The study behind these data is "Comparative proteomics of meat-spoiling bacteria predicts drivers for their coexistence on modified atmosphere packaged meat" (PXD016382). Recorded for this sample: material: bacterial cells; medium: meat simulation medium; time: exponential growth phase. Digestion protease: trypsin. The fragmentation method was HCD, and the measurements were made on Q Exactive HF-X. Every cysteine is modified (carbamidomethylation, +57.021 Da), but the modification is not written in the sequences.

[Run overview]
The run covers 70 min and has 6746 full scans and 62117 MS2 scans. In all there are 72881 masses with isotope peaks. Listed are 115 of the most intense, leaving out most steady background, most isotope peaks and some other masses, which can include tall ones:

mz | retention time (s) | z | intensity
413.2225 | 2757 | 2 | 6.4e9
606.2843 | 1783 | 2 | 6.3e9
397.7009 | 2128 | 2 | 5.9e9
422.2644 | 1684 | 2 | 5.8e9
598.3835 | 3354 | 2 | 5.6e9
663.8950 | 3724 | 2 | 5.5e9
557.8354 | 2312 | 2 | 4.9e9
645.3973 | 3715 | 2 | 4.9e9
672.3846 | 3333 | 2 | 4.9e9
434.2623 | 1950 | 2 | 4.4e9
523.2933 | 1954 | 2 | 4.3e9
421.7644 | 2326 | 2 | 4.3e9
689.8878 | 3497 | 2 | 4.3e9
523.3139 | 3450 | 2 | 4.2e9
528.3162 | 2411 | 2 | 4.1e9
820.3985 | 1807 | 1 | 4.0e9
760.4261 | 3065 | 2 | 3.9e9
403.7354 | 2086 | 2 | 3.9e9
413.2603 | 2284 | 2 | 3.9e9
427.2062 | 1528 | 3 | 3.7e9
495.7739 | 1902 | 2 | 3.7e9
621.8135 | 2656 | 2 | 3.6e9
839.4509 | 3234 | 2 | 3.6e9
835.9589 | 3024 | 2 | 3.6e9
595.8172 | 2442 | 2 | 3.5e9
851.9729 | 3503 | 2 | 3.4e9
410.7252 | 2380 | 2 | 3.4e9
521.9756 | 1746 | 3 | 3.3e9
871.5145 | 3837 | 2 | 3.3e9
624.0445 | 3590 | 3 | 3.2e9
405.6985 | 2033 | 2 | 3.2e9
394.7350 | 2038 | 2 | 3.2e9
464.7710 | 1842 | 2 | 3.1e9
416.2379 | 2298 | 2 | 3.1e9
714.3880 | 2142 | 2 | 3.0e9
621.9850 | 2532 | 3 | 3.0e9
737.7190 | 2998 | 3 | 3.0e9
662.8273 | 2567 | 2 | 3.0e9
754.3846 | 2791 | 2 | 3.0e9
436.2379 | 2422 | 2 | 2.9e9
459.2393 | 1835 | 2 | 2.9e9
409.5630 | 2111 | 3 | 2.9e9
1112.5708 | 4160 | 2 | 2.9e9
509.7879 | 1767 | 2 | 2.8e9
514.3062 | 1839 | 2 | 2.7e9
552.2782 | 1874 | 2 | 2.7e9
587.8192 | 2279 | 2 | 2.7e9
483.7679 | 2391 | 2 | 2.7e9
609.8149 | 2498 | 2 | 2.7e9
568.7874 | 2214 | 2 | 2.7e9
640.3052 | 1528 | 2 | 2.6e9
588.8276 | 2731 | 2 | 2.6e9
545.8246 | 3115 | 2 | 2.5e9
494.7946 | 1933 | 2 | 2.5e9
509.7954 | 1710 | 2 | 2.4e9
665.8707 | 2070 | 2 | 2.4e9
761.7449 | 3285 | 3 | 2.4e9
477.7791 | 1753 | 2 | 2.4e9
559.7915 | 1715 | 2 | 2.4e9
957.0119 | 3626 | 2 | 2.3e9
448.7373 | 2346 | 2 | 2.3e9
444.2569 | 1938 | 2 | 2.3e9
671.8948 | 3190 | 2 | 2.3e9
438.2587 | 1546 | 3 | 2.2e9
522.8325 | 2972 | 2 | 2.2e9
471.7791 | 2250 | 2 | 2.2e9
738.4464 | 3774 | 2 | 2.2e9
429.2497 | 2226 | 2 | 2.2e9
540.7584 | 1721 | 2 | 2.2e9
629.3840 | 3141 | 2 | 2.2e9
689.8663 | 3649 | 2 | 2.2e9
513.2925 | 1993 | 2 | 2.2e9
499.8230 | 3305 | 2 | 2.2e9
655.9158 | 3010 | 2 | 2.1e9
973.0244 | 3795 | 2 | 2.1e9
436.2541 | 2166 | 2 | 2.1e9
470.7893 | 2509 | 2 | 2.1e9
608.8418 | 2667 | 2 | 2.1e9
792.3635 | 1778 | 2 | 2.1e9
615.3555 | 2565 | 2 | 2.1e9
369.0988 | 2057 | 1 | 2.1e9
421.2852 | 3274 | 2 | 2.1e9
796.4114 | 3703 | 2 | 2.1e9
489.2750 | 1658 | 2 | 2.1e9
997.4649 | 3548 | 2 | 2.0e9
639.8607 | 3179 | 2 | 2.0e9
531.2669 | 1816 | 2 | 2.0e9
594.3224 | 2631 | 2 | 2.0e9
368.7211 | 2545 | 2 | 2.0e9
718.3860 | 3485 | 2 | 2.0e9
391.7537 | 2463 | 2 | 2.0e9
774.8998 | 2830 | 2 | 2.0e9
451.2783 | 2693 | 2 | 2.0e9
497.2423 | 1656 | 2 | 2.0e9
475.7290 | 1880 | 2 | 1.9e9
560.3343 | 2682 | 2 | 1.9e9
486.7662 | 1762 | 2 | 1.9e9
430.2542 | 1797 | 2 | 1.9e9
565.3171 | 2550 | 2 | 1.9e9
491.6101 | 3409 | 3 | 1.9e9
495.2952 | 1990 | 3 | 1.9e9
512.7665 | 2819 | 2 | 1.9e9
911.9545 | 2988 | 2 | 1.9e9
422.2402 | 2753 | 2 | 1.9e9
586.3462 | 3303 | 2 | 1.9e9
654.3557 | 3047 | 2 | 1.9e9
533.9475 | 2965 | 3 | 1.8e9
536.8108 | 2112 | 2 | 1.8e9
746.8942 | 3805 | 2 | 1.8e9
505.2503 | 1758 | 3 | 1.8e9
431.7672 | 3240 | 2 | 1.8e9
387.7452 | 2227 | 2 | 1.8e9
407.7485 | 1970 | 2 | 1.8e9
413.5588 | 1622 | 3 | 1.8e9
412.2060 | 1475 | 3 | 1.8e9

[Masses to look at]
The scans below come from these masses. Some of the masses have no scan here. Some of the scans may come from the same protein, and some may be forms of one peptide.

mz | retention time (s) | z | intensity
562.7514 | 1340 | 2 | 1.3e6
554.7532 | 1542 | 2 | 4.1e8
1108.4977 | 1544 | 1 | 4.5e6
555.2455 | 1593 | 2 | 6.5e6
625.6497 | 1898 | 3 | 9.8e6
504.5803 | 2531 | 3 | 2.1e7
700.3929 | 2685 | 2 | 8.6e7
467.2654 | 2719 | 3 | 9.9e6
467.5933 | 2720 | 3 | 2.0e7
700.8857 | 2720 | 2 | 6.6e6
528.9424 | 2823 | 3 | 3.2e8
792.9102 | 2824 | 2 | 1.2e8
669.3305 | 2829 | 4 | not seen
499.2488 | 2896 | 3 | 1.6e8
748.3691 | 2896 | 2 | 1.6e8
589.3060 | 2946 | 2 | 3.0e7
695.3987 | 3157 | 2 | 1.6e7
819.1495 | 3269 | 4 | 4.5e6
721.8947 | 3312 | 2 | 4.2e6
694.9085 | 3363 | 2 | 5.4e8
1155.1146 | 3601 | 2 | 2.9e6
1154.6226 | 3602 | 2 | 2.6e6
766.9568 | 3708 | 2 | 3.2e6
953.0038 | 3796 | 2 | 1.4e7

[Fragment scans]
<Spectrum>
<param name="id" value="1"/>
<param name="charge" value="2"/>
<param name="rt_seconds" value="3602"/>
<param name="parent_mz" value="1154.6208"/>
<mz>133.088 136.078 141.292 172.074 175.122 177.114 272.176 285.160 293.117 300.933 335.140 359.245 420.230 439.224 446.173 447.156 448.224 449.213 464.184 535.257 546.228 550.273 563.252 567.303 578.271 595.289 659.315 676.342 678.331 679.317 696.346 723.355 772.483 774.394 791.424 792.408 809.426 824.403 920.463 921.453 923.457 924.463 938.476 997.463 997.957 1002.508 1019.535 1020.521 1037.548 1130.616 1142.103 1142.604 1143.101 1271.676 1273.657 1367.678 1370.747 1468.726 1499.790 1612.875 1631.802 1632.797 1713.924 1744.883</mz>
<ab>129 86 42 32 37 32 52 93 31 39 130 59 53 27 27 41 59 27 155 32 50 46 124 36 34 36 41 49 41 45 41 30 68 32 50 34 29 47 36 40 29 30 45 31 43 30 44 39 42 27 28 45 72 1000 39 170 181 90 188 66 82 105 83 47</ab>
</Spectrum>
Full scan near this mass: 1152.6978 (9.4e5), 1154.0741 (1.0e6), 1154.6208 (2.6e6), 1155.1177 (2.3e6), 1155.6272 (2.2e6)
Shortlist:
  GLNYFTIEVPSAEDTQAIALR	very likely
Protein: Glyoxalase (CKN69_01230, A0A7Z8D343)
Assignments:
ion	m/z
y(12)	1271.68
y(14)	1499.79
y(13)	1370.75
b(3)	285.16
imm. Y	136.08
y(16)	1713.92
y(7)	772.48
y(15)	1612.88
b(4)	448.22
y(3)	359.25
a(4)	420.23
b(7)-H2O	791.42
b(6)-NH3	679.32
b(8)	938.48
b(9)-H2O	1019.54
b(9)	1037.55
b(6)-H2O	678.33
b(6)	696.35
b(8)-NH3	921.45
b(9)-NH3	1020.52
y(1)	175.12
a(5)	567.30
b(8)-H2O	920.46
b(5)	595.29
b(5)-NH3	578.27
b(7)-NH3	792.41
b(7)	809.43

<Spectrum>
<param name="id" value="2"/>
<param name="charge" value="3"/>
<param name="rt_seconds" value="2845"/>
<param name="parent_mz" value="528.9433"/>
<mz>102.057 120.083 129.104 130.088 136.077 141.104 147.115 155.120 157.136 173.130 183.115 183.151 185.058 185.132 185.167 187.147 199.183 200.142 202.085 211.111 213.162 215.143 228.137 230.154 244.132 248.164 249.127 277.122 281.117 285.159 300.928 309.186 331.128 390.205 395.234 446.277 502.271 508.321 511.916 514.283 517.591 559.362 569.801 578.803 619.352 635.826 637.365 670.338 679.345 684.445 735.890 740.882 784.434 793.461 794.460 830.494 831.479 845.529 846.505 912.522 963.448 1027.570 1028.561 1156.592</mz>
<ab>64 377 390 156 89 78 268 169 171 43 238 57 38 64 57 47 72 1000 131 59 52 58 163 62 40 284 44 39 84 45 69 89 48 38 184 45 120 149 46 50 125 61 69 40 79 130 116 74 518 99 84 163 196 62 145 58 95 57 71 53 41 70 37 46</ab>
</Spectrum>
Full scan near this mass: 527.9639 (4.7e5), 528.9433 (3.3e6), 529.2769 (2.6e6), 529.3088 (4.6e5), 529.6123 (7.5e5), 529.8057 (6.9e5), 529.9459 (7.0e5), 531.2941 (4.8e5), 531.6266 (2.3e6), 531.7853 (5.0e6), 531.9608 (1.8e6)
Shortlist:
  NLSNEDKFELFTK	near certain
Protein: TetR/AcrR family transcriptional regulator (CKN69_01895, A0A2R7ZYW9)
Assignments:
ion	m/z
a(2)	200.14
y(11) 2+	679.35
y(1)-H2O	129.10
imm. F	120.08
y(2)	248.16
y(1)	147.12
y(6)	784.43
y(3)	395.23
b(2)	228.14
y(1)-NH3	130.09
y(4)	508.32
internal-SN	202.09
y(10) 2+	635.83
y(5)	637.37
y(12) 2+	735.89
y(5)-H2O	619.35
y(11)-H2O 2+	670.34
y(8)	1027.57
y(9)-H2O 2+	569.80
imm. E	102.06
y(2)-H2O	230.15
b(2)-NH3	211.11
y(7)	912.52
y(8) 2+	514.28
internal-SNE	331.13
y(9)	1156.59
internal-FT	249.13
internal-DK	244.13
y(9) 2+	578.80
internal-FE	277.12
internal-FEL	390.21

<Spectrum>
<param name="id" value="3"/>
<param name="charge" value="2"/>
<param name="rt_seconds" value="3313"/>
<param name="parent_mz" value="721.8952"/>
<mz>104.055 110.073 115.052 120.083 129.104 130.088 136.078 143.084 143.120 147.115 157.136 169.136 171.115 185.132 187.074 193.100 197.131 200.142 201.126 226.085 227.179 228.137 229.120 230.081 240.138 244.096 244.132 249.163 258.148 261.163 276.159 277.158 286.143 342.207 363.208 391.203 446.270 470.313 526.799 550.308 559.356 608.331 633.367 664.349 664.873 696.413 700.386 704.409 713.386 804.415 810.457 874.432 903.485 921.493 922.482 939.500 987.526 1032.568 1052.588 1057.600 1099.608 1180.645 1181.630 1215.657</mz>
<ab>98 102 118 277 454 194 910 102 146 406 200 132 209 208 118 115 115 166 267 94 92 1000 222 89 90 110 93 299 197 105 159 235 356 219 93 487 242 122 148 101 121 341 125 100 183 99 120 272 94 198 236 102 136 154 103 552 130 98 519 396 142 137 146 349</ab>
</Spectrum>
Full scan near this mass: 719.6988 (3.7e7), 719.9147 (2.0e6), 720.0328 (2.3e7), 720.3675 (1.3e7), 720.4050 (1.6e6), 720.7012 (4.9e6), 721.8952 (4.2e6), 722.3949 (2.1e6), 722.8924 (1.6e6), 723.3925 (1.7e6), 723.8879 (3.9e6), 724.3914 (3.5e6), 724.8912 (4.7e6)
Shortlist:
  [+43.0058]-ALYIENHLGIEK	very likely
Protein: TetR/AcrR family transcriptional regulator (CKN69_01895, A0A2R7ZYW9)
Assignments:
ion	m/z
b(2)	228.14
imm. Y	136.08
y(8)	939.50
y(9)	1052.59
b(3)	391.20
y(1)-H2O	129.10
y(1)	147.12
y(10)	1215.66
y(10) 2+	608.33
internal-LY-CO	249.16
y(4)	446.27
y(7)	810.46
internal-LY	277.16
internal-LG	171.12
y(2)-H2O	258.15
y(1)-NH3	130.09
y(11) 2+	664.87
a(2)	200.14
y(2)	276.16
y(8)-H2O	921.49
y(9) 2+	526.80
internal-LG-CO	143.12
y(5)	559.36
b(1)	115.05
internal-EN	244.10
y(8)-NH3	922.48
imm. H	110.07
y(6)	696.41
prec-NH3 2+	713.39
internal-EN-H2O	226.09
a(3)	363.21

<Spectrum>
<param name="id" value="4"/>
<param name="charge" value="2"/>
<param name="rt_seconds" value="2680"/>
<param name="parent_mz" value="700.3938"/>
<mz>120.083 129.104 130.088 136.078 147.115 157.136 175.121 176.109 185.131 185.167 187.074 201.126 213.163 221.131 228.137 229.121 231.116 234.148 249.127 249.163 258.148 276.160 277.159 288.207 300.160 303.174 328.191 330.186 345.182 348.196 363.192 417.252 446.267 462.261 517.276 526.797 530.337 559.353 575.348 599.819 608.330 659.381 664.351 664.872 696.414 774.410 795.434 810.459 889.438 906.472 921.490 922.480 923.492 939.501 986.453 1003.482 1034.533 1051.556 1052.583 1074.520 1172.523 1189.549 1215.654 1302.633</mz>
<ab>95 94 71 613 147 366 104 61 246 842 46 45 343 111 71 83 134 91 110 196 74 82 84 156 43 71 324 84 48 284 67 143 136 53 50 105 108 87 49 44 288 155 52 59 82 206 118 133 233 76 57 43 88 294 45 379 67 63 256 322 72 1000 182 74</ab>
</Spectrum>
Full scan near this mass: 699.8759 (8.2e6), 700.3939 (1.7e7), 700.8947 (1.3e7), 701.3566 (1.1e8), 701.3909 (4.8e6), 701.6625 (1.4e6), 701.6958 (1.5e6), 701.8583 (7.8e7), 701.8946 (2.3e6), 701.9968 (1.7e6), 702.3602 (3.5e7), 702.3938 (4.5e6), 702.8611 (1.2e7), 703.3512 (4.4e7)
Against scan 3, this peptide measures about 43.00 Da lighter. Recurring here: that scan's y(6), y(7), y(8), y(9), y(9) 2+, y(10), y(10) 2+ and y(11) 2+. Shifted by that mass: that scan's b(2) to 185.13, b(3) to 348.20.
Shortlist:
  ALYIENHLGIEK	near certain
Protein: TetR/AcrR family transcriptional regulator (CKN69_01895, A0A2R7ZYW9)
Assignments:
ion	m/z
imm. Y	136.08
a(2)	157.14
y(8)	939.50
y(10) 2+	608.33
b(3)	348.20
y(9)	1052.58
b(2)	185.13
y(10)	1215.65
y(1)	147.12
y(4)	446.27
y(7)	810.46
y(9) 2+	526.80
y(1)-H2O	129.10
y(5)	559.35
b(3)-H2O	330.19
y(6)	696.41
y(2)	276.16
y(2)-H2O	258.15
y(1)-NH3	130.09
y(11) 2+	664.87
y(8)-H2O	921.49
y(10)-NH3 2+	599.82
internal-GIE	300.16
y(8)-NH3	922.48
Likely co-fragmented peptide: VLDANDDEIELR, charge 2, m/z 701.36; its peaks: y(1) 175.12, b(2) 213.16, y(2) 288.21, b(3) 328.19, y(3) 417.25, y(4) 530.34, y(5) 659.38, y(6) 774.41, y(7) 889.44, y(8) 1003.48, y(9) 1074.52, y(10) 1189.55, y(11) 1302.63

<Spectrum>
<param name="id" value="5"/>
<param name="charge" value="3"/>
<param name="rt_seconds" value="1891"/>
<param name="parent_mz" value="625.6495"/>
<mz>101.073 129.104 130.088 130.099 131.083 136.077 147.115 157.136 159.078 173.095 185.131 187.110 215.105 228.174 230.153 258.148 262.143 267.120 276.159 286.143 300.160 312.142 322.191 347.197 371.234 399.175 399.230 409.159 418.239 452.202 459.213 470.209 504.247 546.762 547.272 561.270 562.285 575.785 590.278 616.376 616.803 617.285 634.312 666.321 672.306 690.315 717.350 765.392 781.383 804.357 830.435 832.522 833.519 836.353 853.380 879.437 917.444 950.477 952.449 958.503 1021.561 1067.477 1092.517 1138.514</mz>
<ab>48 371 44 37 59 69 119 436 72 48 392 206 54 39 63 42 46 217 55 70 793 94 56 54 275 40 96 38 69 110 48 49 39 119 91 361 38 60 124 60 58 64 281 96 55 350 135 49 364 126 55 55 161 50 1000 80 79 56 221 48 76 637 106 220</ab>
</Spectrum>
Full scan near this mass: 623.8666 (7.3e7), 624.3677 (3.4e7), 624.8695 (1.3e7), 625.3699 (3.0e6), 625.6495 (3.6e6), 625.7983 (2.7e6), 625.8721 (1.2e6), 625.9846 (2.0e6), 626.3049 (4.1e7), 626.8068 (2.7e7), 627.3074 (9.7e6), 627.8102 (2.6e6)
Shortlist:
  KQTETEIQLGNQEDNK	likely
  KQTETEIQLNGQEDNK	long shot
The order of two neighbouring residues is in doubt.
Protein: Glyoxalase (CKN69_01230, A0A7Z8D343), if the peptide is right
Assignments, taking the likeliest candidate:
ion	m/z
y(1)-H2O	129.10
b(6)	717.35
y(7)	804.36
y(1)	147.12
y(8)	917.44
b(5)-NH3 2+	286.14
y(2) 2+	131.08
b(7)	830.44
imm. Q	101.07
b(8)	958.50
y(1)-NH3	130.09
Likely co-fragmented peptide: EATANVTMEASK, charge 2, m/z 626.31; its peaks: y(6) 666.32, y(7) 765.39, y(8) 879.44, y(9) 950.48

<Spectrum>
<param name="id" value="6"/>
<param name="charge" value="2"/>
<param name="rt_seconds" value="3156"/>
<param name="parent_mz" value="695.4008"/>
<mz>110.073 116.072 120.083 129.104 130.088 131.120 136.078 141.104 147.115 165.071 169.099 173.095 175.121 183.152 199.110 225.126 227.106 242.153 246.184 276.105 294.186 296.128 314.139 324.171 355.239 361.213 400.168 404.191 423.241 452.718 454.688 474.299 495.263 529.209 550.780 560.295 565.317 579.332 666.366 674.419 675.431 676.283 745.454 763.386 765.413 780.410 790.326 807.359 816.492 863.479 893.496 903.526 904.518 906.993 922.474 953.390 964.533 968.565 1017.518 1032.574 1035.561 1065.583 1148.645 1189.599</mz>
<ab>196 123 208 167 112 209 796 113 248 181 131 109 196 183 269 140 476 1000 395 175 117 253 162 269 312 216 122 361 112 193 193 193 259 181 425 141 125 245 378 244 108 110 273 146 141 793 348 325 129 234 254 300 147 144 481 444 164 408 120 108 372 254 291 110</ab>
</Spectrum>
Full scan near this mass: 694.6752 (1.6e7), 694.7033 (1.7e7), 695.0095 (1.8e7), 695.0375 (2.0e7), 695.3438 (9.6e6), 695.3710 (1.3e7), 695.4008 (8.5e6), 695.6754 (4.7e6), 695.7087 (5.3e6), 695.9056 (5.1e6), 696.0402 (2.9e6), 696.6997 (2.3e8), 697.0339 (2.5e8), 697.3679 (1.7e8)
Shortlist:
  LQILN[+0.9840]AAYEVVR	long shot
Protein: TetR/AcrR family transcriptional regulator (CKN69_01895, A0A2R7ZYW9), if the peptide is right
Assignments:
ion	m/z
b(2)	242.15
imm. Y	136.08
y(8)	922.47
y(9)	1035.56
b(3)	355.24
y(10)	1148.65
y(1)	175.12
b(2)-NH3	225.13

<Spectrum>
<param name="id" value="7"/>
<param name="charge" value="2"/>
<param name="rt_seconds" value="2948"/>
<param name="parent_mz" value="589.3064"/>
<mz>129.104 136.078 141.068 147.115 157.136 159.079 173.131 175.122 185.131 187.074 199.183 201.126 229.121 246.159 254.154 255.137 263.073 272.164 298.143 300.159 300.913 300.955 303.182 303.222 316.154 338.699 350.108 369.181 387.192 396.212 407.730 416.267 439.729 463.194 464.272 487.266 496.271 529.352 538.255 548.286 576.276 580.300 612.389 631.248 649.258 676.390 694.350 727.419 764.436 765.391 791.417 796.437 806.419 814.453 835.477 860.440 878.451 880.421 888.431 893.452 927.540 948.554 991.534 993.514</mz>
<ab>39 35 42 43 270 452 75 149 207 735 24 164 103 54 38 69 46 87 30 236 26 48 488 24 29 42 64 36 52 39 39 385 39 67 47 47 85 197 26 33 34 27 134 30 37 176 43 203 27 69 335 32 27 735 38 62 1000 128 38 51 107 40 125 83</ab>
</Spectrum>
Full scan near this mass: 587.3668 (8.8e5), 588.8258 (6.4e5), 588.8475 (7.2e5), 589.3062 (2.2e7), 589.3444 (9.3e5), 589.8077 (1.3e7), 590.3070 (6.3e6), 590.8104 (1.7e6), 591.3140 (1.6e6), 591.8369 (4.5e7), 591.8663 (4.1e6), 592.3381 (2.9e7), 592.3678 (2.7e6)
Shortlist:
  DALSDM[+15.9949]ILGAR	near certain
Protein: TetR/AcrR family transcriptional regulator (CKN69_01895, A0A2R7ZYW9)
Assignments:
ion	m/z
y(8)	878.45
b(2)	187.07
y(8)-CH4SO	814.45
y(3)	303.18
a(2)	159.08
y(4)	416.27
y(7)	791.42
b(3)	300.16
y(7)-CH4SO	727.42
y(5)	529.35
y(6)	676.39
internal-LS	201.13
y(1)	175.12
y(6)-CH4SO	612.39
y(9)	991.53
y(9)-CH4SO	927.54
a(3)	272.16
y(9) 2+	496.27
internal-LS-CO	173.13
internal-LSDM[+15.9949]	463.19
internal-SDM[+15.9949]	350.11
y(8)-H2O	860.44
y(2)	246.16
b(4)	387.19
y(9)-CH4SO 2+	464.27
y(9)-H2O 2+	487.27
internal-DM[+15.9949]	263.07
y(6) 2+	338.70
y(8) 2+	439.73
y(8)-CH4SO 2+	407.73
y(7) 2+	396.21
b(6)	649.26
b(4)-H2O	369.18
internal-LSD-H2O	298.14
b(6)-H2O	631.25
internal-LSD	316.15
prec-H2O 2+	580.30
Likely co-fragmented peptide: ALIDAGVEFDK, charge 2, m/z 589.31; its peaks: y(1) 147.12, b(2) 185.13, y(4) 538.26, y(6) 694.35, y(7) 765.39, y(8) 880.42

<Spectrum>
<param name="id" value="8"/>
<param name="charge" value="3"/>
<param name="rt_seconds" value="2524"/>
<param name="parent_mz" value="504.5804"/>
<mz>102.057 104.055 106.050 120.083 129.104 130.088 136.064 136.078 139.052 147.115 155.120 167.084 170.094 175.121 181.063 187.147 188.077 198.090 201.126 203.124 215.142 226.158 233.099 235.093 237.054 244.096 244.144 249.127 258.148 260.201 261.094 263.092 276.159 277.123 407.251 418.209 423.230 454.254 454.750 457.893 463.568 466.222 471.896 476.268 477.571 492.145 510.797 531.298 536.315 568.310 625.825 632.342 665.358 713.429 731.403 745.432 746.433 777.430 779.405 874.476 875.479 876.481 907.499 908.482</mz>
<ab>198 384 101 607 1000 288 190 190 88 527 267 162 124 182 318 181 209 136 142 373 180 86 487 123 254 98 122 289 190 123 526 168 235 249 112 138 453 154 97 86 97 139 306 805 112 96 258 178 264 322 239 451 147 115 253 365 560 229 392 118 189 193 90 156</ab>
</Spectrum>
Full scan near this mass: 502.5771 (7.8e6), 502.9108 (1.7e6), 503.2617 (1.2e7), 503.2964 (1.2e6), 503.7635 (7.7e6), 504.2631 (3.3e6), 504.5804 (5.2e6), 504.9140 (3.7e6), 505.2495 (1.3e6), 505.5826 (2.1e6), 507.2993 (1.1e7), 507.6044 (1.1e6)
Shortlist:
  NM[+15.9949]DDLKNELFEK	near certain
Protein: TetR/AcrR family transcriptional regulator (CKN69_01895, A0A2R7ZYW9)
Assignments:
ion	m/z
y(1)-H2O	129.10
imm. F	120.08
y(1)	147.12
y(3)	423.23
y(6)	779.41
imm. M	104.06
y(9) 2+	568.31
y(1)-NH3	130.09
y(4)	536.32
y(8) 2+	510.80
y(10) 2+	625.83
y(2)	276.16
imm. E	102.06
y(2)-H2O	258.15
y(7) 2+	454.25
y(5)	665.36
b(2)-CH4SO	198.09
b(4)	492.15
y(7)	907.50
Likely co-fragmented peptide: MELTLNER, charge 2, m/z 503.26; its peaks: y(1) 175.12, b(2) 261.09, y(3) 418.21, y(4) 531.30, y(5) 632.34, y(6) 745.43, y(7) 874.48

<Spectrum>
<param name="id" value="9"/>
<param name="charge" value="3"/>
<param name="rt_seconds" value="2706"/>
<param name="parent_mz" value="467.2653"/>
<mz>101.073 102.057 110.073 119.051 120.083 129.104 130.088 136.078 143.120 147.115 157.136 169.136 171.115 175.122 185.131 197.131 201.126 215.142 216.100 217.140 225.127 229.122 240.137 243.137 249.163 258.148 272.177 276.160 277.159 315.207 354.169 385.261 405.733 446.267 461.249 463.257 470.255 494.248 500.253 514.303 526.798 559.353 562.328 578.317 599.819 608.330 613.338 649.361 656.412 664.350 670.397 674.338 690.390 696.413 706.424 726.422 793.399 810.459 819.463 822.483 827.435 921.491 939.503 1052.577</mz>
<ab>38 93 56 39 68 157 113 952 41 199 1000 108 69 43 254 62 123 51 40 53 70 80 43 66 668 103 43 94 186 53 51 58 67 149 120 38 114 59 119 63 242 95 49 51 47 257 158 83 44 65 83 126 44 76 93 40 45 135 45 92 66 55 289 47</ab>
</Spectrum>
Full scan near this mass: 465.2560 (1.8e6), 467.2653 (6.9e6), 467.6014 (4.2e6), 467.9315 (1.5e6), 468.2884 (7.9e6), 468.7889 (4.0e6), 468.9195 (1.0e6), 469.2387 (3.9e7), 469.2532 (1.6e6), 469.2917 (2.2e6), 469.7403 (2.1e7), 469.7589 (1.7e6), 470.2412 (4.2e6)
Same neutral mass as scan 4, at another charge and at about the same time. Recurring here: scan 4's y(2), y(4), y(5), y(6), y(7), y(8), y(9) 2+ and y(10) 2+.
Shortlist:
  ALYIENHLGIEK	near certain
Protein: TetR/AcrR family transcriptional regulator (CKN69_01895, A0A2R7ZYW9)
Assignments:
ion	m/z
a(2)	157.14
imm. Y	136.08
internal-LY-CO	249.16
y(8)	939.50
y(10) 2+	608.33
b(2)	185.13
y(9) 2+	526.80
y(1)	147.12
internal-LY	277.16
y(1)-H2O	129.10
y(4)	446.27
y(7)	810.46
y(8)-H2O 2+	461.25
y(8) 2+	470.26
y(1)-NH3	130.09
y(2)-H2O	258.15
y(5)	559.35
y(2)	276.16
imm. E	102.06
y(6)	696.41
internal-IE-H2O	225.13
internal-LG	171.12
y(7) 2+	405.73
internal-IE	243.14
imm. H	110.07
y(8)-H2O	921.49
internal-IE-CO	215.14
y(10)-NH3 2+	599.82
internal-LG-CO	143.12
Likely co-fragmented peptide: VREDIICELPR, charge 3, m/z 467.26; its peaks: y(1) 175.12, y(2) 272.18, y(3) 385.26, b(4) 500.25, y(4) 514.30, b(5) 613.34, y(5) 674.34, b(6) 726.42

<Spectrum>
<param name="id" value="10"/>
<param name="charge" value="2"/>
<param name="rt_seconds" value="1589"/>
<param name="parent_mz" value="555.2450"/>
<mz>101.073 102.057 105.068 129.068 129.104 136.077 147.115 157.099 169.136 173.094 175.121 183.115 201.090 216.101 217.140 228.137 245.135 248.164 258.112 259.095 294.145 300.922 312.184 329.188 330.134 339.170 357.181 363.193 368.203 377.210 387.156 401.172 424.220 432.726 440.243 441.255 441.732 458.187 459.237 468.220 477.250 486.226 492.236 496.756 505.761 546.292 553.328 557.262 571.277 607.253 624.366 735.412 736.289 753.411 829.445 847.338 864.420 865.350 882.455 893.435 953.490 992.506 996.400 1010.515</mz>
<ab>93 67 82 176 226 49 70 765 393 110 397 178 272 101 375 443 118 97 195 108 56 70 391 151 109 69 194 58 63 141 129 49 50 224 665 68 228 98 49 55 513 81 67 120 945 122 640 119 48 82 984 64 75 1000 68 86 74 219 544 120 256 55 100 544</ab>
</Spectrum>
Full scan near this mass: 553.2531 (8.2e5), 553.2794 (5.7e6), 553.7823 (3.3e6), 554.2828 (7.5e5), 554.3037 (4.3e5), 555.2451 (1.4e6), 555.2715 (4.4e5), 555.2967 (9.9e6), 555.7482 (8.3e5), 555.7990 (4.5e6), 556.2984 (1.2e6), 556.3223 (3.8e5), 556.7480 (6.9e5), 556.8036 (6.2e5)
Shortlist:
  LMEEN[+0.9840]EDTK	very likely
Protein: TetR/AcrR family transcriptional regulator (CKN69_01895, A0A2R7ZYW9)
Assignments:
ion	m/z
a(2)	217.14
y(1)-H2O	129.10
y(7)	865.35
b(2)	245.14
y(8)	996.40
y(2)	248.16
y(7)-H2O	847.34
y(1)	147.12
y(4)	492.24
imm. E	102.06
y(3)	363.19

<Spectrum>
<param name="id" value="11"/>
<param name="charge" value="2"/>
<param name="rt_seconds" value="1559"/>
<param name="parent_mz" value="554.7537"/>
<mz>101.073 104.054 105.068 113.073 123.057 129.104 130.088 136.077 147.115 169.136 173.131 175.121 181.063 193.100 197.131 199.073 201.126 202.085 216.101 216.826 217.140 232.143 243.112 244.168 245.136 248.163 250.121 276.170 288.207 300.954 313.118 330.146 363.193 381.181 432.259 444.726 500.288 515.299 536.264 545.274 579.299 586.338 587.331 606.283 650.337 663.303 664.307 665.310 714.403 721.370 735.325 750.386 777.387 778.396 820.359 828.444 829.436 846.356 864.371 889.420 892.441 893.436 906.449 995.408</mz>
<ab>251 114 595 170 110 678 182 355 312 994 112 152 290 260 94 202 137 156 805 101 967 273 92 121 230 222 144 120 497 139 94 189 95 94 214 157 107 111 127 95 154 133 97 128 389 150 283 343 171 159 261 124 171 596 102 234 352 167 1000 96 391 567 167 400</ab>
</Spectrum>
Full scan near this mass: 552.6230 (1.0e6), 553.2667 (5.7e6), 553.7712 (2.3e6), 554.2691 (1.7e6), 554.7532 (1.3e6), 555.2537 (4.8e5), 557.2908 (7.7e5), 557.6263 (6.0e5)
Against scan 10, this peptide measures about 0.98 Da lighter. Shared peaks include that scan's b(2), y(1), y(2) and y(3). Shifted by that mass: scan 10's y(7) to 864.37, y(8) to 995.41.
Shortlist:
  LMEENEDTK	near certain
Protein: TetR/AcrR family transcriptional regulator (CKN69_01895, A0A2R7ZYW9)
Assignments:
ion	m/z
y(7)	864.37
a(2)	217.14
y(1)-H2O	129.10
y(8)	995.41
y(1)	147.12
y(6)	735.33
b(2)	245.14
y(2)	248.16
y(1)-NH3	130.09
y(7)-H2O	846.36
y(5)	606.28
imm. M	104.05
y(3)	363.19
Likely co-fragmented peptide: SQNGAAM[+15.9949]SIGR, charge 2, m/z 554.27; its peaks: y(1) 175.12, b(2) 216.10, y(2) 232.14, b(3) 330.15, y(5) 579.30, y(6) 650.34, y(8) 778.40, y(9) 892.44

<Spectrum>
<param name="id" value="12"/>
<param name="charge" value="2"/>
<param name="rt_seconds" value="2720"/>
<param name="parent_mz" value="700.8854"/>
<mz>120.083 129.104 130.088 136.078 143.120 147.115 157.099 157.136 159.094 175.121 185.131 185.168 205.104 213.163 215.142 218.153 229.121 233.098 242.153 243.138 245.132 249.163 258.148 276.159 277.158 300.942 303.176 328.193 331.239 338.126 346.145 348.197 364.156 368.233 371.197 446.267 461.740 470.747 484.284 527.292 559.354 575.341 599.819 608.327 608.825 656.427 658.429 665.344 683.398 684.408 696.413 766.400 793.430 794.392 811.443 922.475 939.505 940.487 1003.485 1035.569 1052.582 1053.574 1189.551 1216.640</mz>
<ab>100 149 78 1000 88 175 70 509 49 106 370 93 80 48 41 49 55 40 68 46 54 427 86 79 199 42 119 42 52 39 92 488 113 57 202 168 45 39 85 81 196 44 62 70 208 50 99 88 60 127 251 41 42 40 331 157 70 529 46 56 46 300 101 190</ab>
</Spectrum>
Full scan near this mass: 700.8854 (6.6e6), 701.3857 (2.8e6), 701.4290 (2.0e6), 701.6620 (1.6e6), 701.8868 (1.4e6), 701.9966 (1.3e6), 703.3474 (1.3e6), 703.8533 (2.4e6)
Against scan 9, the neutral mass is about 0.98 Da heavier. The peaks in common include that scan's b(2), y(1), y(2), y(4), y(5) and y(6). Moved by the same mass, divided by the ion's charge: scan 9's y(7) to 811.44, y(8) to 940.49, y(8) 2+ to 470.75, y(9) 2+ to 527.29, y(10) 2+ to 608.83.
Shortlist:
  ALYIEN[+0.9840]HLGIEK	near certain
Protein: TetR/AcrR family transcriptional regulator (CKN69_01895, A0A2R7ZYW9)
Assignments:
ion	m/z
imm. Y	136.08
y(8)	940.49
a(2)	157.14
b(3)	348.20
internal-LY-CO	249.16
b(2)	185.13
y(7)	811.44
y(9)	1053.57
y(6)	696.41
y(10) 2+	608.83
internal-LY	277.16
y(5)	559.35
y(10)	1216.64
y(1)	147.12
y(4)	446.27
y(8)-H2O	922.48
y(1)-H2O	129.10
y(2)-H2O	258.15
y(9) 2+	527.29
y(2)	276.16
y(1)-NH3	130.09
y(10)-H2O 2+	599.82
y(9)-H2O	1035.57
internal-IE	243.14
y(8)-H2O 2+	461.74
y(7)-H2O	793.43
internal-IE-CO	215.14
y(8) 2+	470.75

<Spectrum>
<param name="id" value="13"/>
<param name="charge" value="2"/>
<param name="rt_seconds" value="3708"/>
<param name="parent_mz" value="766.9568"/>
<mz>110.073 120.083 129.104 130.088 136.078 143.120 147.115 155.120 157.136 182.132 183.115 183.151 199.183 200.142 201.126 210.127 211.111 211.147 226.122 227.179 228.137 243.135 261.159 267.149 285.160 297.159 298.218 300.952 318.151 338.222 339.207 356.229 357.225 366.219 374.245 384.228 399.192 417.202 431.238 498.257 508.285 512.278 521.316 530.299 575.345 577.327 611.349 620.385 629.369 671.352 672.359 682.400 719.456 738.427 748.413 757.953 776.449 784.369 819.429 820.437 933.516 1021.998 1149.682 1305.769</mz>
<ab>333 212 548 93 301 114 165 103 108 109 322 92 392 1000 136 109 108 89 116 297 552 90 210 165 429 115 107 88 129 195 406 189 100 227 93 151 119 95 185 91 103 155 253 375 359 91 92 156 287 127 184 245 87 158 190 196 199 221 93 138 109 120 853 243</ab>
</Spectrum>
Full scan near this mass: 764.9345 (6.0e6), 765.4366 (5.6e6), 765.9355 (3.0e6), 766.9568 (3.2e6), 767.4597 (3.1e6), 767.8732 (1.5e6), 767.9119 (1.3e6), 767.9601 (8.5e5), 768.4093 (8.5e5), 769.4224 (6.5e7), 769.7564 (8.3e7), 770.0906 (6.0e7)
Shortlist: unknown

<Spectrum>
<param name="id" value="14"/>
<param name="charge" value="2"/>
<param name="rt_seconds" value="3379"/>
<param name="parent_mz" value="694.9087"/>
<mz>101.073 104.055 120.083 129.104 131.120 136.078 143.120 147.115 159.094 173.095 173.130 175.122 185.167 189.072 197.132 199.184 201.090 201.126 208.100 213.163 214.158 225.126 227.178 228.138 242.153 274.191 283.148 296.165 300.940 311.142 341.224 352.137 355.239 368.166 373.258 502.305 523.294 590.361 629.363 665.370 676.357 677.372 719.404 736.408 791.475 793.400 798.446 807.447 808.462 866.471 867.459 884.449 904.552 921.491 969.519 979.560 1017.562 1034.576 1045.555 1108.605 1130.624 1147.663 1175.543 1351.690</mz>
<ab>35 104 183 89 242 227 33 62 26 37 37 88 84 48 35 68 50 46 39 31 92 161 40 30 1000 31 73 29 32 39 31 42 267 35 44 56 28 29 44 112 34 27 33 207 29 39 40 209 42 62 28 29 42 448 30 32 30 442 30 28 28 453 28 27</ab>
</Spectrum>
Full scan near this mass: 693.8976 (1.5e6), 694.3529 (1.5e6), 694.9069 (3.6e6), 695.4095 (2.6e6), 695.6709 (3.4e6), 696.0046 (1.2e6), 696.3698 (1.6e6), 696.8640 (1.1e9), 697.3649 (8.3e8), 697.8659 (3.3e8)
Shortlist:
  LQILNAAYEVVR	near certain
Protein: TetR/AcrR family transcriptional regulator (CKN69_01895, A0A2R7ZYW9)
Assignments:
ion	m/z
b(2)	242.15
y(10)	1147.66
y(8)	921.49
y(9)	1034.58
b(3)	355.24
imm. Y	136.08
y(7)	807.45
y(6)	736.41
b(2)-NH3	225.13
y(5)	665.37
a(2)	214.16
y(1)	175.12
internal-IL-CO	199.18
y(4)	502.31
y(11)-H2O 2+	629.36
y(3)	373.26
internal-IL	227.18
imm. Q	101.07
y(2)	274.19
internal-ILN	341.22
internal-LN	228.14

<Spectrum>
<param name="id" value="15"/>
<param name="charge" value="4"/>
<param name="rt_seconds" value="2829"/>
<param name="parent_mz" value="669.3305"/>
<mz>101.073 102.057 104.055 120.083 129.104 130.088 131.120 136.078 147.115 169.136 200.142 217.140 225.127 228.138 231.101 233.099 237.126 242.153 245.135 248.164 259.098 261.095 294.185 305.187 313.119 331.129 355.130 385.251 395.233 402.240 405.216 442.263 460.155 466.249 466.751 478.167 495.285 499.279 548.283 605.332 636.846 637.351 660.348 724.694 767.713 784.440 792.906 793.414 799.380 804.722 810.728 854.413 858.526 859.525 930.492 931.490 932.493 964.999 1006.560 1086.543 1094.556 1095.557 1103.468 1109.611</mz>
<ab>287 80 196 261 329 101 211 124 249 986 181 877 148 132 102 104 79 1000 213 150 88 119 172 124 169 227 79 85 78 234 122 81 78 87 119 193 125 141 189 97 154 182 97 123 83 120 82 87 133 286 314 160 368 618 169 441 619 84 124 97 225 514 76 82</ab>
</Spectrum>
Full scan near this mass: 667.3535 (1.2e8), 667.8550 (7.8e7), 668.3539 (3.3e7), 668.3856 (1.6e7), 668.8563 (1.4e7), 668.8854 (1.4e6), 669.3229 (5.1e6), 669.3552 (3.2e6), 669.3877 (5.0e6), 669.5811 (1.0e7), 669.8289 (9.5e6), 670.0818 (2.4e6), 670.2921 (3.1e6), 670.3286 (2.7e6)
Compared with scan 2, this peptide measures about 1089.48 Da heavier. Shared peaks include scan 2's y(1), y(2), y(3) and y(6).
Shortlist:
  LMEENEDTKNLSNEDKFELFTK	very likely
Protein: TetR/AcrR family transcriptional regulator (CKN69_01895, A0A2R7ZYW9)
Assignments:
ion	m/z
a(2)	217.14
y(1)-H2O	129.10
y(20) 3+	810.73
imm. F	120.08
y(1)	147.12
internal-SNE	331.13
b(2)	245.14
imm. M	104.06
internal-SNE-H2O	313.12
y(21) 3+	854.41
y(2)	248.16
y(18) 3+	724.69
internal-KFE	405.22
y(6)	784.44
y(1)-NH3	130.09
y(15) 3+	605.33
y(18) 2+	1086.54
y(13) 2+ isotope	793.41
y(16) 2+	965.00
y(19) 3+	767.71
y(13) 2+	792.91
imm. E	102.06
y(3)	395.23

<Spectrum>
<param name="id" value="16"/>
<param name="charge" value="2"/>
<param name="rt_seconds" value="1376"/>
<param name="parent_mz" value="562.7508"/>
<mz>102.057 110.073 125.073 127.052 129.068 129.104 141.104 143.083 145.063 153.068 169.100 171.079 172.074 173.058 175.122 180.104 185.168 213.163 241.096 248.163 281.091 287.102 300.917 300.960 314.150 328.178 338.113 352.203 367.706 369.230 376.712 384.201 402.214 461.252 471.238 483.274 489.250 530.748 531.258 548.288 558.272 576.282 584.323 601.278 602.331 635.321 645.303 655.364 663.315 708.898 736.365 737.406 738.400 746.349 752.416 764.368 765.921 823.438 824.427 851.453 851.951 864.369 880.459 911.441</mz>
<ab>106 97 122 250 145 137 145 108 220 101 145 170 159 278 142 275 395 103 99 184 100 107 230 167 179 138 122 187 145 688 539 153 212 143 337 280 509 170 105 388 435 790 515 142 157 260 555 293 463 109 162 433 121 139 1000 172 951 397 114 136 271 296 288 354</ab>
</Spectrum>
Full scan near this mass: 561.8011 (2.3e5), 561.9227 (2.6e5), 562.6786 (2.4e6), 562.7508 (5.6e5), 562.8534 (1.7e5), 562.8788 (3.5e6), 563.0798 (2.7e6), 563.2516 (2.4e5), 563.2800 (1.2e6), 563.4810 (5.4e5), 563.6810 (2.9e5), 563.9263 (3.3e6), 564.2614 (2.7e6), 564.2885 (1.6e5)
Shortlist:
  LM[+15.9949]EENEDTK	very likely
Protein: TetR/AcrR family transcriptional regulator (CKN69_01895, A0A2R7ZYW9)
Assignments:
ion	m/z
y(7)	864.37
y(2)	248.16

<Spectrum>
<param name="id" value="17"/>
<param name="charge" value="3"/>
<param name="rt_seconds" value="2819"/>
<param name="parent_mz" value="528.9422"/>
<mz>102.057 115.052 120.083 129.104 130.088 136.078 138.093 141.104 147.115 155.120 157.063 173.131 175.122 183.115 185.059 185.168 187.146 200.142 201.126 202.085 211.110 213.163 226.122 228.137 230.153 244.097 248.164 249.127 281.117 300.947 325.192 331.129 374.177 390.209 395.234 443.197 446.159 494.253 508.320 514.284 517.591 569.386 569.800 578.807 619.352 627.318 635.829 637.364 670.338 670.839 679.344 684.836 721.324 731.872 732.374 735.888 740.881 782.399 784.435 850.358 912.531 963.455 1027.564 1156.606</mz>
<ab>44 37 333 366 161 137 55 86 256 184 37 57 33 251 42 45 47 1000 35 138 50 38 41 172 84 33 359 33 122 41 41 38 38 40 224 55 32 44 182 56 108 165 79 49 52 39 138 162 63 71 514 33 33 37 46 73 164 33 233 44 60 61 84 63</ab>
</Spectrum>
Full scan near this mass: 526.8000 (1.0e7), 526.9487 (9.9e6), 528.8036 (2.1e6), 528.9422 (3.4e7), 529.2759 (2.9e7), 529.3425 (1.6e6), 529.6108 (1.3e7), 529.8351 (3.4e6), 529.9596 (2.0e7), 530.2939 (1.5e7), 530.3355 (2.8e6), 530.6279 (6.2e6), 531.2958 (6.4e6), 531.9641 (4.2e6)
Same precursor as scan 2 and at about the same time. The peaks in common include that scan's y(7), y(8), y(8) 2+, y(9), y(9) 2+, y(10) 2+, y(11) 2+ and y(12) 2+.
Shortlist:
  NLSNEDKFELFTK	near certain
Protein: TetR/AcrR family transcriptional regulator (CKN69_01895, A0A2R7ZYW9)
Assignments:
ion	m/z
a(2)	200.14
y(11) 2+	679.34
y(1)-H2O	129.10
y(2)	248.16
imm. F	120.08
y(1)	147.12
internal-LS-H2O	183.12
y(6)	784.44
y(3)	395.23
y(4)	508.32
b(2)	228.14
y(5)	637.36
y(1)-NH3	130.09
internal-SN	202.09
y(10) 2+	635.83
y(8)	1027.56
y(2)-H2O	230.15
y(9)-H2O 2+	569.80
y(12) 2+	735.89
y(11)-H2O 2+ isotope	670.84
y(9)	1156.61
y(11)-H2O 2+	670.34
y(7)	912.53
internal-LS-CO	173.13
y(8) 2+	514.28
y(5)-H2O	619.35
b(2)-NH3	211.11
y(9) 2+	578.81
imm. E	102.06
internal-FEL	390.21
y(10)-NH3 2+	627.32
internal-SNE	331.13
internal-LS	201.13
internal-NE	244.10
internal-FT	249.13
internal-SNED	446.16

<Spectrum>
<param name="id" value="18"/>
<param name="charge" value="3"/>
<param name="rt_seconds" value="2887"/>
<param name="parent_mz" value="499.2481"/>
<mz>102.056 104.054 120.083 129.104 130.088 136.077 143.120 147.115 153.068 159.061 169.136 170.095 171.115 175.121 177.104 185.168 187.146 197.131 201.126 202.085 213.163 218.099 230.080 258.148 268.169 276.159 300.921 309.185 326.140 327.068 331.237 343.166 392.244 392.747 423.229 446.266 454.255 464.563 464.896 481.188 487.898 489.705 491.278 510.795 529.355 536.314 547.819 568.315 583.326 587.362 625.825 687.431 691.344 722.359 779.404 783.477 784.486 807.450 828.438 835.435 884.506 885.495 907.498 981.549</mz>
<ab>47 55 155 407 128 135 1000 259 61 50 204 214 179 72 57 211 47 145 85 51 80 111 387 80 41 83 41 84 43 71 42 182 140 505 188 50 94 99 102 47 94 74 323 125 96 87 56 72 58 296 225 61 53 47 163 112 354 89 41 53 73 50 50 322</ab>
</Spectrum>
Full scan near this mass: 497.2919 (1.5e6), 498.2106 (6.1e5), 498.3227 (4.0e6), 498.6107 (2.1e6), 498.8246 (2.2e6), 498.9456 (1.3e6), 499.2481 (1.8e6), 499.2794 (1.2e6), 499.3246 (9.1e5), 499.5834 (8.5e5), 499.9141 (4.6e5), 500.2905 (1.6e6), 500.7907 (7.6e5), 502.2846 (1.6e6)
Compared with scan 8, the neutral mass is about 16.00 Da lighter. Recurring here: that scan's y(3), y(4), y(6), y(7), y(7) 2+, y(8) 2+, y(9) 2+ and y(10) 2+.
Shortlist:
  NMDDLKNELFEK	near certain
Protein: TetR/AcrR family transcriptional regulator (CKN69_01895, A0A2R7ZYW9)
Assignments:
ion	m/z
y(1)-H2O	129.10
y(1)	147.12
y(10) 2+	625.83
y(3)	423.23
y(6)	779.40
imm. F	120.08
y(1)-NH3	130.09
y(8) 2+	510.80
a(2)	218.10
y(7) 2+	454.26
y(4)	536.31
y(2)	276.16
y(2)-H2O	258.15
y(9) 2+	568.32
imm. M	104.05
y(11) 2+	691.34
y(7)	907.50
imm. E	102.06

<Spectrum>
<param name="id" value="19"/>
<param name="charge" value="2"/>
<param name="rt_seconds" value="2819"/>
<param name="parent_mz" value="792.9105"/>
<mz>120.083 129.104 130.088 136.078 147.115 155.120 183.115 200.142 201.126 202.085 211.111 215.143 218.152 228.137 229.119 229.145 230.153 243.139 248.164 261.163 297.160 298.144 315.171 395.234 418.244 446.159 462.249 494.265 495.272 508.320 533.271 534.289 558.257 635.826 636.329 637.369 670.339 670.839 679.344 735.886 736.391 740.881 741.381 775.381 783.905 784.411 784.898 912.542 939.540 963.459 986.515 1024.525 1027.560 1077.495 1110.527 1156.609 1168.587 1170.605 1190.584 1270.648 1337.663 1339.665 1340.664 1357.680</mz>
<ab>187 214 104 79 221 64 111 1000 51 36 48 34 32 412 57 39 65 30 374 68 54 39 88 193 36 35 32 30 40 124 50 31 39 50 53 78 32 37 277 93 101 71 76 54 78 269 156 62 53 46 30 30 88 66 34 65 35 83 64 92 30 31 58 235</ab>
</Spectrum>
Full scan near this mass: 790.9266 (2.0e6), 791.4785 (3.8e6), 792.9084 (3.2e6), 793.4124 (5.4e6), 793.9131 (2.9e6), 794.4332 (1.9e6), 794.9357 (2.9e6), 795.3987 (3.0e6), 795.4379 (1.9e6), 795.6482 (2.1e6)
Same neutral mass as scan 2, in a different charge state and at about the same time. The peaks in common include scan 2's y(3), y(4), y(5), y(8), y(9), y(10) 2+, y(11) 2+ and y(12) 2+.
Shortlist:
  NLSNEDKFELFTK	near certain
Protein: TetR/AcrR family transcriptional regulator (CKN69_01895, A0A2R7ZYW9)
Assignments:
ion	m/z
a(2)	200.14
b(2)	228.14
y(2)	248.16
y(11) 2+	679.34
y(11)	1357.68
y(1)	147.12
y(1)-H2O	129.10
y(3)	395.23
imm. F	120.08
y(4)	508.32
internal-LS-H2O	183.12
y(1)-NH3	130.09
y(12) 2+ isotope	736.39
y(12) 2+	735.89
y(10)	1270.65
y(8)	1027.56
b(3)	315.17
prec-H2O 2+	783.91
y(5)	637.37
internal-LF	261.16
b(9)	1077.50
y(2)-H2O	230.15
y(9)	1156.61
b(10)	1190.58
y(11)-NH3	1340.66
b(3)-H2O	297.16
y(10) 2+ isotope	636.33
internal-LS	201.13
y(10) 2+	635.83
b(2)-NH3	211.11
b(5)	558.26
b(3)-NH3	298.14
y(11)-H2O 2+ isotope	670.84
internal-SN	202.09
internal-SNED	446.16
internal-EL-CO	215.14
y(11)-H2O 2+	670.34
y(11)-H2O	1339.67
internal-EL	243.14
b(11)	1337.66

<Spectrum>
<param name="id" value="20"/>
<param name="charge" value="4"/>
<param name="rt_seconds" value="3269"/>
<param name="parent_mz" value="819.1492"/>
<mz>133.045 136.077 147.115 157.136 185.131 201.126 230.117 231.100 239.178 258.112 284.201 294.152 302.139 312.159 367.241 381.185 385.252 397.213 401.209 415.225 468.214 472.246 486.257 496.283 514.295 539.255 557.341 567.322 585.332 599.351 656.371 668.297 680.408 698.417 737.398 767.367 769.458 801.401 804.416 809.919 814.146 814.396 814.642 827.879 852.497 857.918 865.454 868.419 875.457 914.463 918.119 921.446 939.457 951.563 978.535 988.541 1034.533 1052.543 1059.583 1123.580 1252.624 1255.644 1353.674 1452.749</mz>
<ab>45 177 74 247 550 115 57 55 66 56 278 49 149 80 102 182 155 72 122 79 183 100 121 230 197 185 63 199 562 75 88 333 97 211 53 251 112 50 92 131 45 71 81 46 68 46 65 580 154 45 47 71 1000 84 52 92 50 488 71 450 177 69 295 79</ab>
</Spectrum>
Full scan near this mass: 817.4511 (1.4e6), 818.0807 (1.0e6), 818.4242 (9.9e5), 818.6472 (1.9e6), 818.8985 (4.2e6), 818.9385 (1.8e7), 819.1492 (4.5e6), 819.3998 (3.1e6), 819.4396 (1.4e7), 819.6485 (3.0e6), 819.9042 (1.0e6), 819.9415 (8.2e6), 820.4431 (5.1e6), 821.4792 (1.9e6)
Shortlist:
  QEVYSNEHTGDALLDACINYIQFADKEK as its M+2 isotope	very likely
Protein: TetR/AcrR family transcriptional regulator (CKN69_01895, A0A2R7ZYW9)
Assignments:
ion	m/z
imm. Y	136.08
prec-NH3 4+ isotope	814.64
y(1)	147.12
prec-NH3 4+	814.40
y(10)	1255.64
y(7)	865.45
a(2)	230.12
b(2)	258.11
y(6)	737.40
y(8)	978.54
y(24) 3+	918.12
y(14) 2+	857.92
b(15)-H2O 2+	827.88
imm. C(cam)	133.05
y(15) 2+	914.46
prec-H2O 4+	814.15

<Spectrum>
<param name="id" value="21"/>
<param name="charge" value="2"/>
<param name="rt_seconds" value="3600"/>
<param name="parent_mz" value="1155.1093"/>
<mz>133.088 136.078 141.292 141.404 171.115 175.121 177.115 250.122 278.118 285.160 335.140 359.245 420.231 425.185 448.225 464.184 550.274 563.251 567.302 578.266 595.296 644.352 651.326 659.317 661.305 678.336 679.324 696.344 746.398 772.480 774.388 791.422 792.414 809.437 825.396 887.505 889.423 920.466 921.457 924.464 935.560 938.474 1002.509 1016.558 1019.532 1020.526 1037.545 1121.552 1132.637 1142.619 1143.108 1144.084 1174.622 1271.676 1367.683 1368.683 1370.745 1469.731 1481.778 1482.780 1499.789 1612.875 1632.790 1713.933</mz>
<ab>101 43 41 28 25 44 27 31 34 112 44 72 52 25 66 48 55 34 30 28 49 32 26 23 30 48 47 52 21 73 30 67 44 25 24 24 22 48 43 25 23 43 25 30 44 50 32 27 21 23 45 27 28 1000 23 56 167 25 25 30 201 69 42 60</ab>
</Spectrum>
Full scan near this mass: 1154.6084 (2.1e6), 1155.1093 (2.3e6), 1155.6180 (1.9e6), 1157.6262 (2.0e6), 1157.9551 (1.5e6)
Shortlist:
  GLNYFTIEVPSAEDTQAIALR as its M+1 isotope	near certain
Protein: Glyoxalase (CKN69_01230, A0A7Z8D343)
Assignments:
ion	m/z
y(12)	1271.68
y(14)	1499.79
y(13)	1370.75
b(3)	285.16
y(7)	772.48
y(3)	359.25
y(15)	1612.88
b(7)-H2O	791.42
b(4)	448.23
y(16)	1713.93
b(6)	696.34
a(4)	420.23
b(9)-NH3	1020.53
b(5)	595.30
b(6)-H2O	678.34
b(8)-H2O	920.47
b(6)-NH3	679.32
y(1)	175.12
b(9)-H2O	1019.53
imm. Y	136.08
b(8)	938.47
internal-NY	278.12
b(9)	1037.55
internal-NY-CO	250.12
y(9)	1016.56
y(14)-H2O isotope	1482.78
a(5)	567.30
y(11)	1174.62
b(5)-NH3	578.27
b(2)	171.12
internal-NYF	425.19
b(7)	809.44
y(14)-H2O	1481.78
y(8)	887.51

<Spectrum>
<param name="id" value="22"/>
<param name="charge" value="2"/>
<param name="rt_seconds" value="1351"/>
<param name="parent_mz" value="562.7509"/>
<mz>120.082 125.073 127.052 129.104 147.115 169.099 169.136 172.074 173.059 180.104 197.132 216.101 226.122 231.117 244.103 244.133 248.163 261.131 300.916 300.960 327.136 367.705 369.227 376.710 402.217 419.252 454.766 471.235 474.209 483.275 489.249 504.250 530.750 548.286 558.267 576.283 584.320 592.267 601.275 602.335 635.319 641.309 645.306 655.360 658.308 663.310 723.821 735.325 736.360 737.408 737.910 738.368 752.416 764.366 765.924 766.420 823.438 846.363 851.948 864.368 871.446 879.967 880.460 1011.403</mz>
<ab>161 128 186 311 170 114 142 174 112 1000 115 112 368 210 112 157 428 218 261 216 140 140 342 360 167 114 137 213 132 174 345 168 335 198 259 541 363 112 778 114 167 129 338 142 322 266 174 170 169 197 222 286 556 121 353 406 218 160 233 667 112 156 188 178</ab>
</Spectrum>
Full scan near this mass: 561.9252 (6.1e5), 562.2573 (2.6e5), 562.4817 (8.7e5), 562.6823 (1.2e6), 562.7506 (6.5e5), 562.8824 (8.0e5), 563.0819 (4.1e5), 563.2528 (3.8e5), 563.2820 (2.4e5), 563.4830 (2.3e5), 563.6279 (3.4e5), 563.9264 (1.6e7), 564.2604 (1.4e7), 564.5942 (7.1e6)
Compared with scan 11, this peptide measures about 15.99 Da heavier. Recurring here: that scan's y(1), y(2), y(6) and y(7). Shifted by that mass: scan 11's b(2) to 261.13, y(8) to 1011.40.
Shortlist:
  LM[+15.9949]EENEDTK	very likely
Protein: TetR/AcrR family transcriptional regulator (CKN69_01895, A0A2R7ZYW9)
Assignments:
ion	m/z
y(7)	864.37
y(2)	248.16
prec-CH4SO 2+	530.75
y(1)-H2O	129.10
b(2)	261.13
y(8)	1011.40
y(1)	147.12
y(6)	735.33
y(7)-H2O	846.36
b(2)-CH4SO	197.13

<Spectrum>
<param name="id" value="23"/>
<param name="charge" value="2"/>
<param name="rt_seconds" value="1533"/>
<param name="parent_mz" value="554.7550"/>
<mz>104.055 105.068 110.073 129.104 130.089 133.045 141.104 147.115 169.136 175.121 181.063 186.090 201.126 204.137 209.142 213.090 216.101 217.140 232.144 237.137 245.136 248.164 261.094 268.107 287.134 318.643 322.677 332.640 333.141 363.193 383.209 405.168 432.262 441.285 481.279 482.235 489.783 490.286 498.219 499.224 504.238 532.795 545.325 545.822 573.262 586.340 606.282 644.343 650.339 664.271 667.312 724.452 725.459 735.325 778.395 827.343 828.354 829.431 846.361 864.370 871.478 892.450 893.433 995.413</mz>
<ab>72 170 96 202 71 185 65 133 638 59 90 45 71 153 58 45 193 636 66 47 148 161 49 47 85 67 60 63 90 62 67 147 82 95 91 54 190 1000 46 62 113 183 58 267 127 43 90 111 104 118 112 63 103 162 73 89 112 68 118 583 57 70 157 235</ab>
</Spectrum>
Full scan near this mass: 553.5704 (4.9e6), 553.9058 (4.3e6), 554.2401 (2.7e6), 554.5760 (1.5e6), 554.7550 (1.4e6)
The same precursor as scan 11 and at about the same time. Recurring here: scan 11's b(2), y(1), y(2), y(3), y(5), y(6), y(7) and y(8).
Shortlist:
  LMEENEDTK	near certain
Protein: TetR/AcrR family transcriptional regulator (CKN69_01895, A0A2R7ZYW9)
Assignments:
ion	m/z
a(2)	217.14
y(7)	864.37
y(8)	995.41
y(1)-H2O	129.10
y(6)	735.33
y(2)	248.16
b(2)	245.14
y(1)	147.12
y(7)-H2O	846.36
y(5)	606.28
imm. M	104.06
y(1)-NH3	130.09
y(3)	363.19

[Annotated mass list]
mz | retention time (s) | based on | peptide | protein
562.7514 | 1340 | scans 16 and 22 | LM[+15.9949]EENEDTK | TetR/AcrR family transcriptional regulator (A0A2R7ZYW9)
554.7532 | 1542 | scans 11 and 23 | LMEENEDTK | TetR/AcrR family transcriptional regulator (A0A2R7ZYW9)
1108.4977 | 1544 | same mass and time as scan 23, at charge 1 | LMEENEDTK | TetR/AcrR family transcriptional regulator (A0A2R7ZYW9)
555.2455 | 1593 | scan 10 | LMEEN[+0.9840]EDTK | TetR/AcrR family transcriptional regulator (A0A2R7ZYW9)
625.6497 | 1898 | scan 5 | KQTETEIQLGNQEDNK (uncertain) | Glyoxalase (A0A7Z8D343), if the peptide is right
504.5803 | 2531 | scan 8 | NM[+15.9949]DDLKNELFEK | TetR/AcrR family transcriptional regulator (A0A2R7ZYW9)
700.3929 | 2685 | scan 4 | ALYIENHLGIEK | TetR/AcrR family transcriptional regulator (A0A2R7ZYW9)
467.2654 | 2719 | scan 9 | ALYIENHLGIEK | TetR/AcrR family transcriptional regulator (A0A2R7ZYW9)
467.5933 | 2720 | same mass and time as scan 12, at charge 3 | ALYIEN[+0.9840]HLGIEK | TetR/AcrR family transcriptional regulator (A0A2R7ZYW9)
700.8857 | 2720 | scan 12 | ALYIEN[+0.9840]HLGIEK | TetR/AcrR family transcriptional regulator (A0A2R7ZYW9)
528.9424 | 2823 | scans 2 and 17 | NLSNEDKFELFTK | TetR/AcrR family transcriptional regulator (A0A2R7ZYW9)
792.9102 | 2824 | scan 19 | NLSNEDKFELFTK | TetR/AcrR family transcriptional regulator (A0A2R7ZYW9)
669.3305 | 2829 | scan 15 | LMEENEDTKNLSNEDKFELFTK | TetR/AcrR family transcriptional regulator (A0A2R7ZYW9)
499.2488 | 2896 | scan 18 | NMDDLKNELFEK | TetR/AcrR family transcriptional regulator (A0A2R7ZYW9)
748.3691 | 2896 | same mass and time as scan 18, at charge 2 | NMDDLKNELFEK | TetR/AcrR family transcriptional regulator (A0A2R7ZYW9)
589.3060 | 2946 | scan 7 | DALSDM[+15.9949]ILGAR | TetR/AcrR family transcriptional regulator (A0A2R7ZYW9)
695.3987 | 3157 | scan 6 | LQILN[+0.9840]AAYEVVR (only a guess) | TetR/AcrR family transcriptional regulator (A0A2R7ZYW9), if the peptide is right
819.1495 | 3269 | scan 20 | QEVYSNEHTGDALLDACINYIQFADKEK as its M+2 isotope | TetR/AcrR family transcriptional regulator (A0A2R7ZYW9)
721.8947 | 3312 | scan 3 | [+43.0058]-ALYIENHLGIEK | TetR/AcrR family transcriptional regulator (A0A2R7ZYW9)
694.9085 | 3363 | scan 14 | LQILNAAYEVVR | TetR/AcrR family transcriptional regulator (A0A2R7ZYW9)
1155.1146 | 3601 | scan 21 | GLNYFTIEVPSAEDTQAIALR as its M+1 isotope | Glyoxalase (A0A7Z8D343)
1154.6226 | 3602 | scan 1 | GLNYFTIEVPSAEDTQAIALR | Glyoxalase (A0A7Z8D343)
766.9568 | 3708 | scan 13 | unknown | -
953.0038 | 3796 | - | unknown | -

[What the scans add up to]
- Scans 2, 3, 4, 7, 8, 9, 10, 11, 12, 14, 15, 16, 17, 18, 19, 20, 22 and 23: 8 peptides of TetR/AcrR family transcriptional regulator (CKN69_01895, A0A2R7ZYW9). These scans cover residues 10-21, 50-61, 68-95, 100-111, 123-144 and 174-184 of its 187 residues. Scan 6 may belong here too.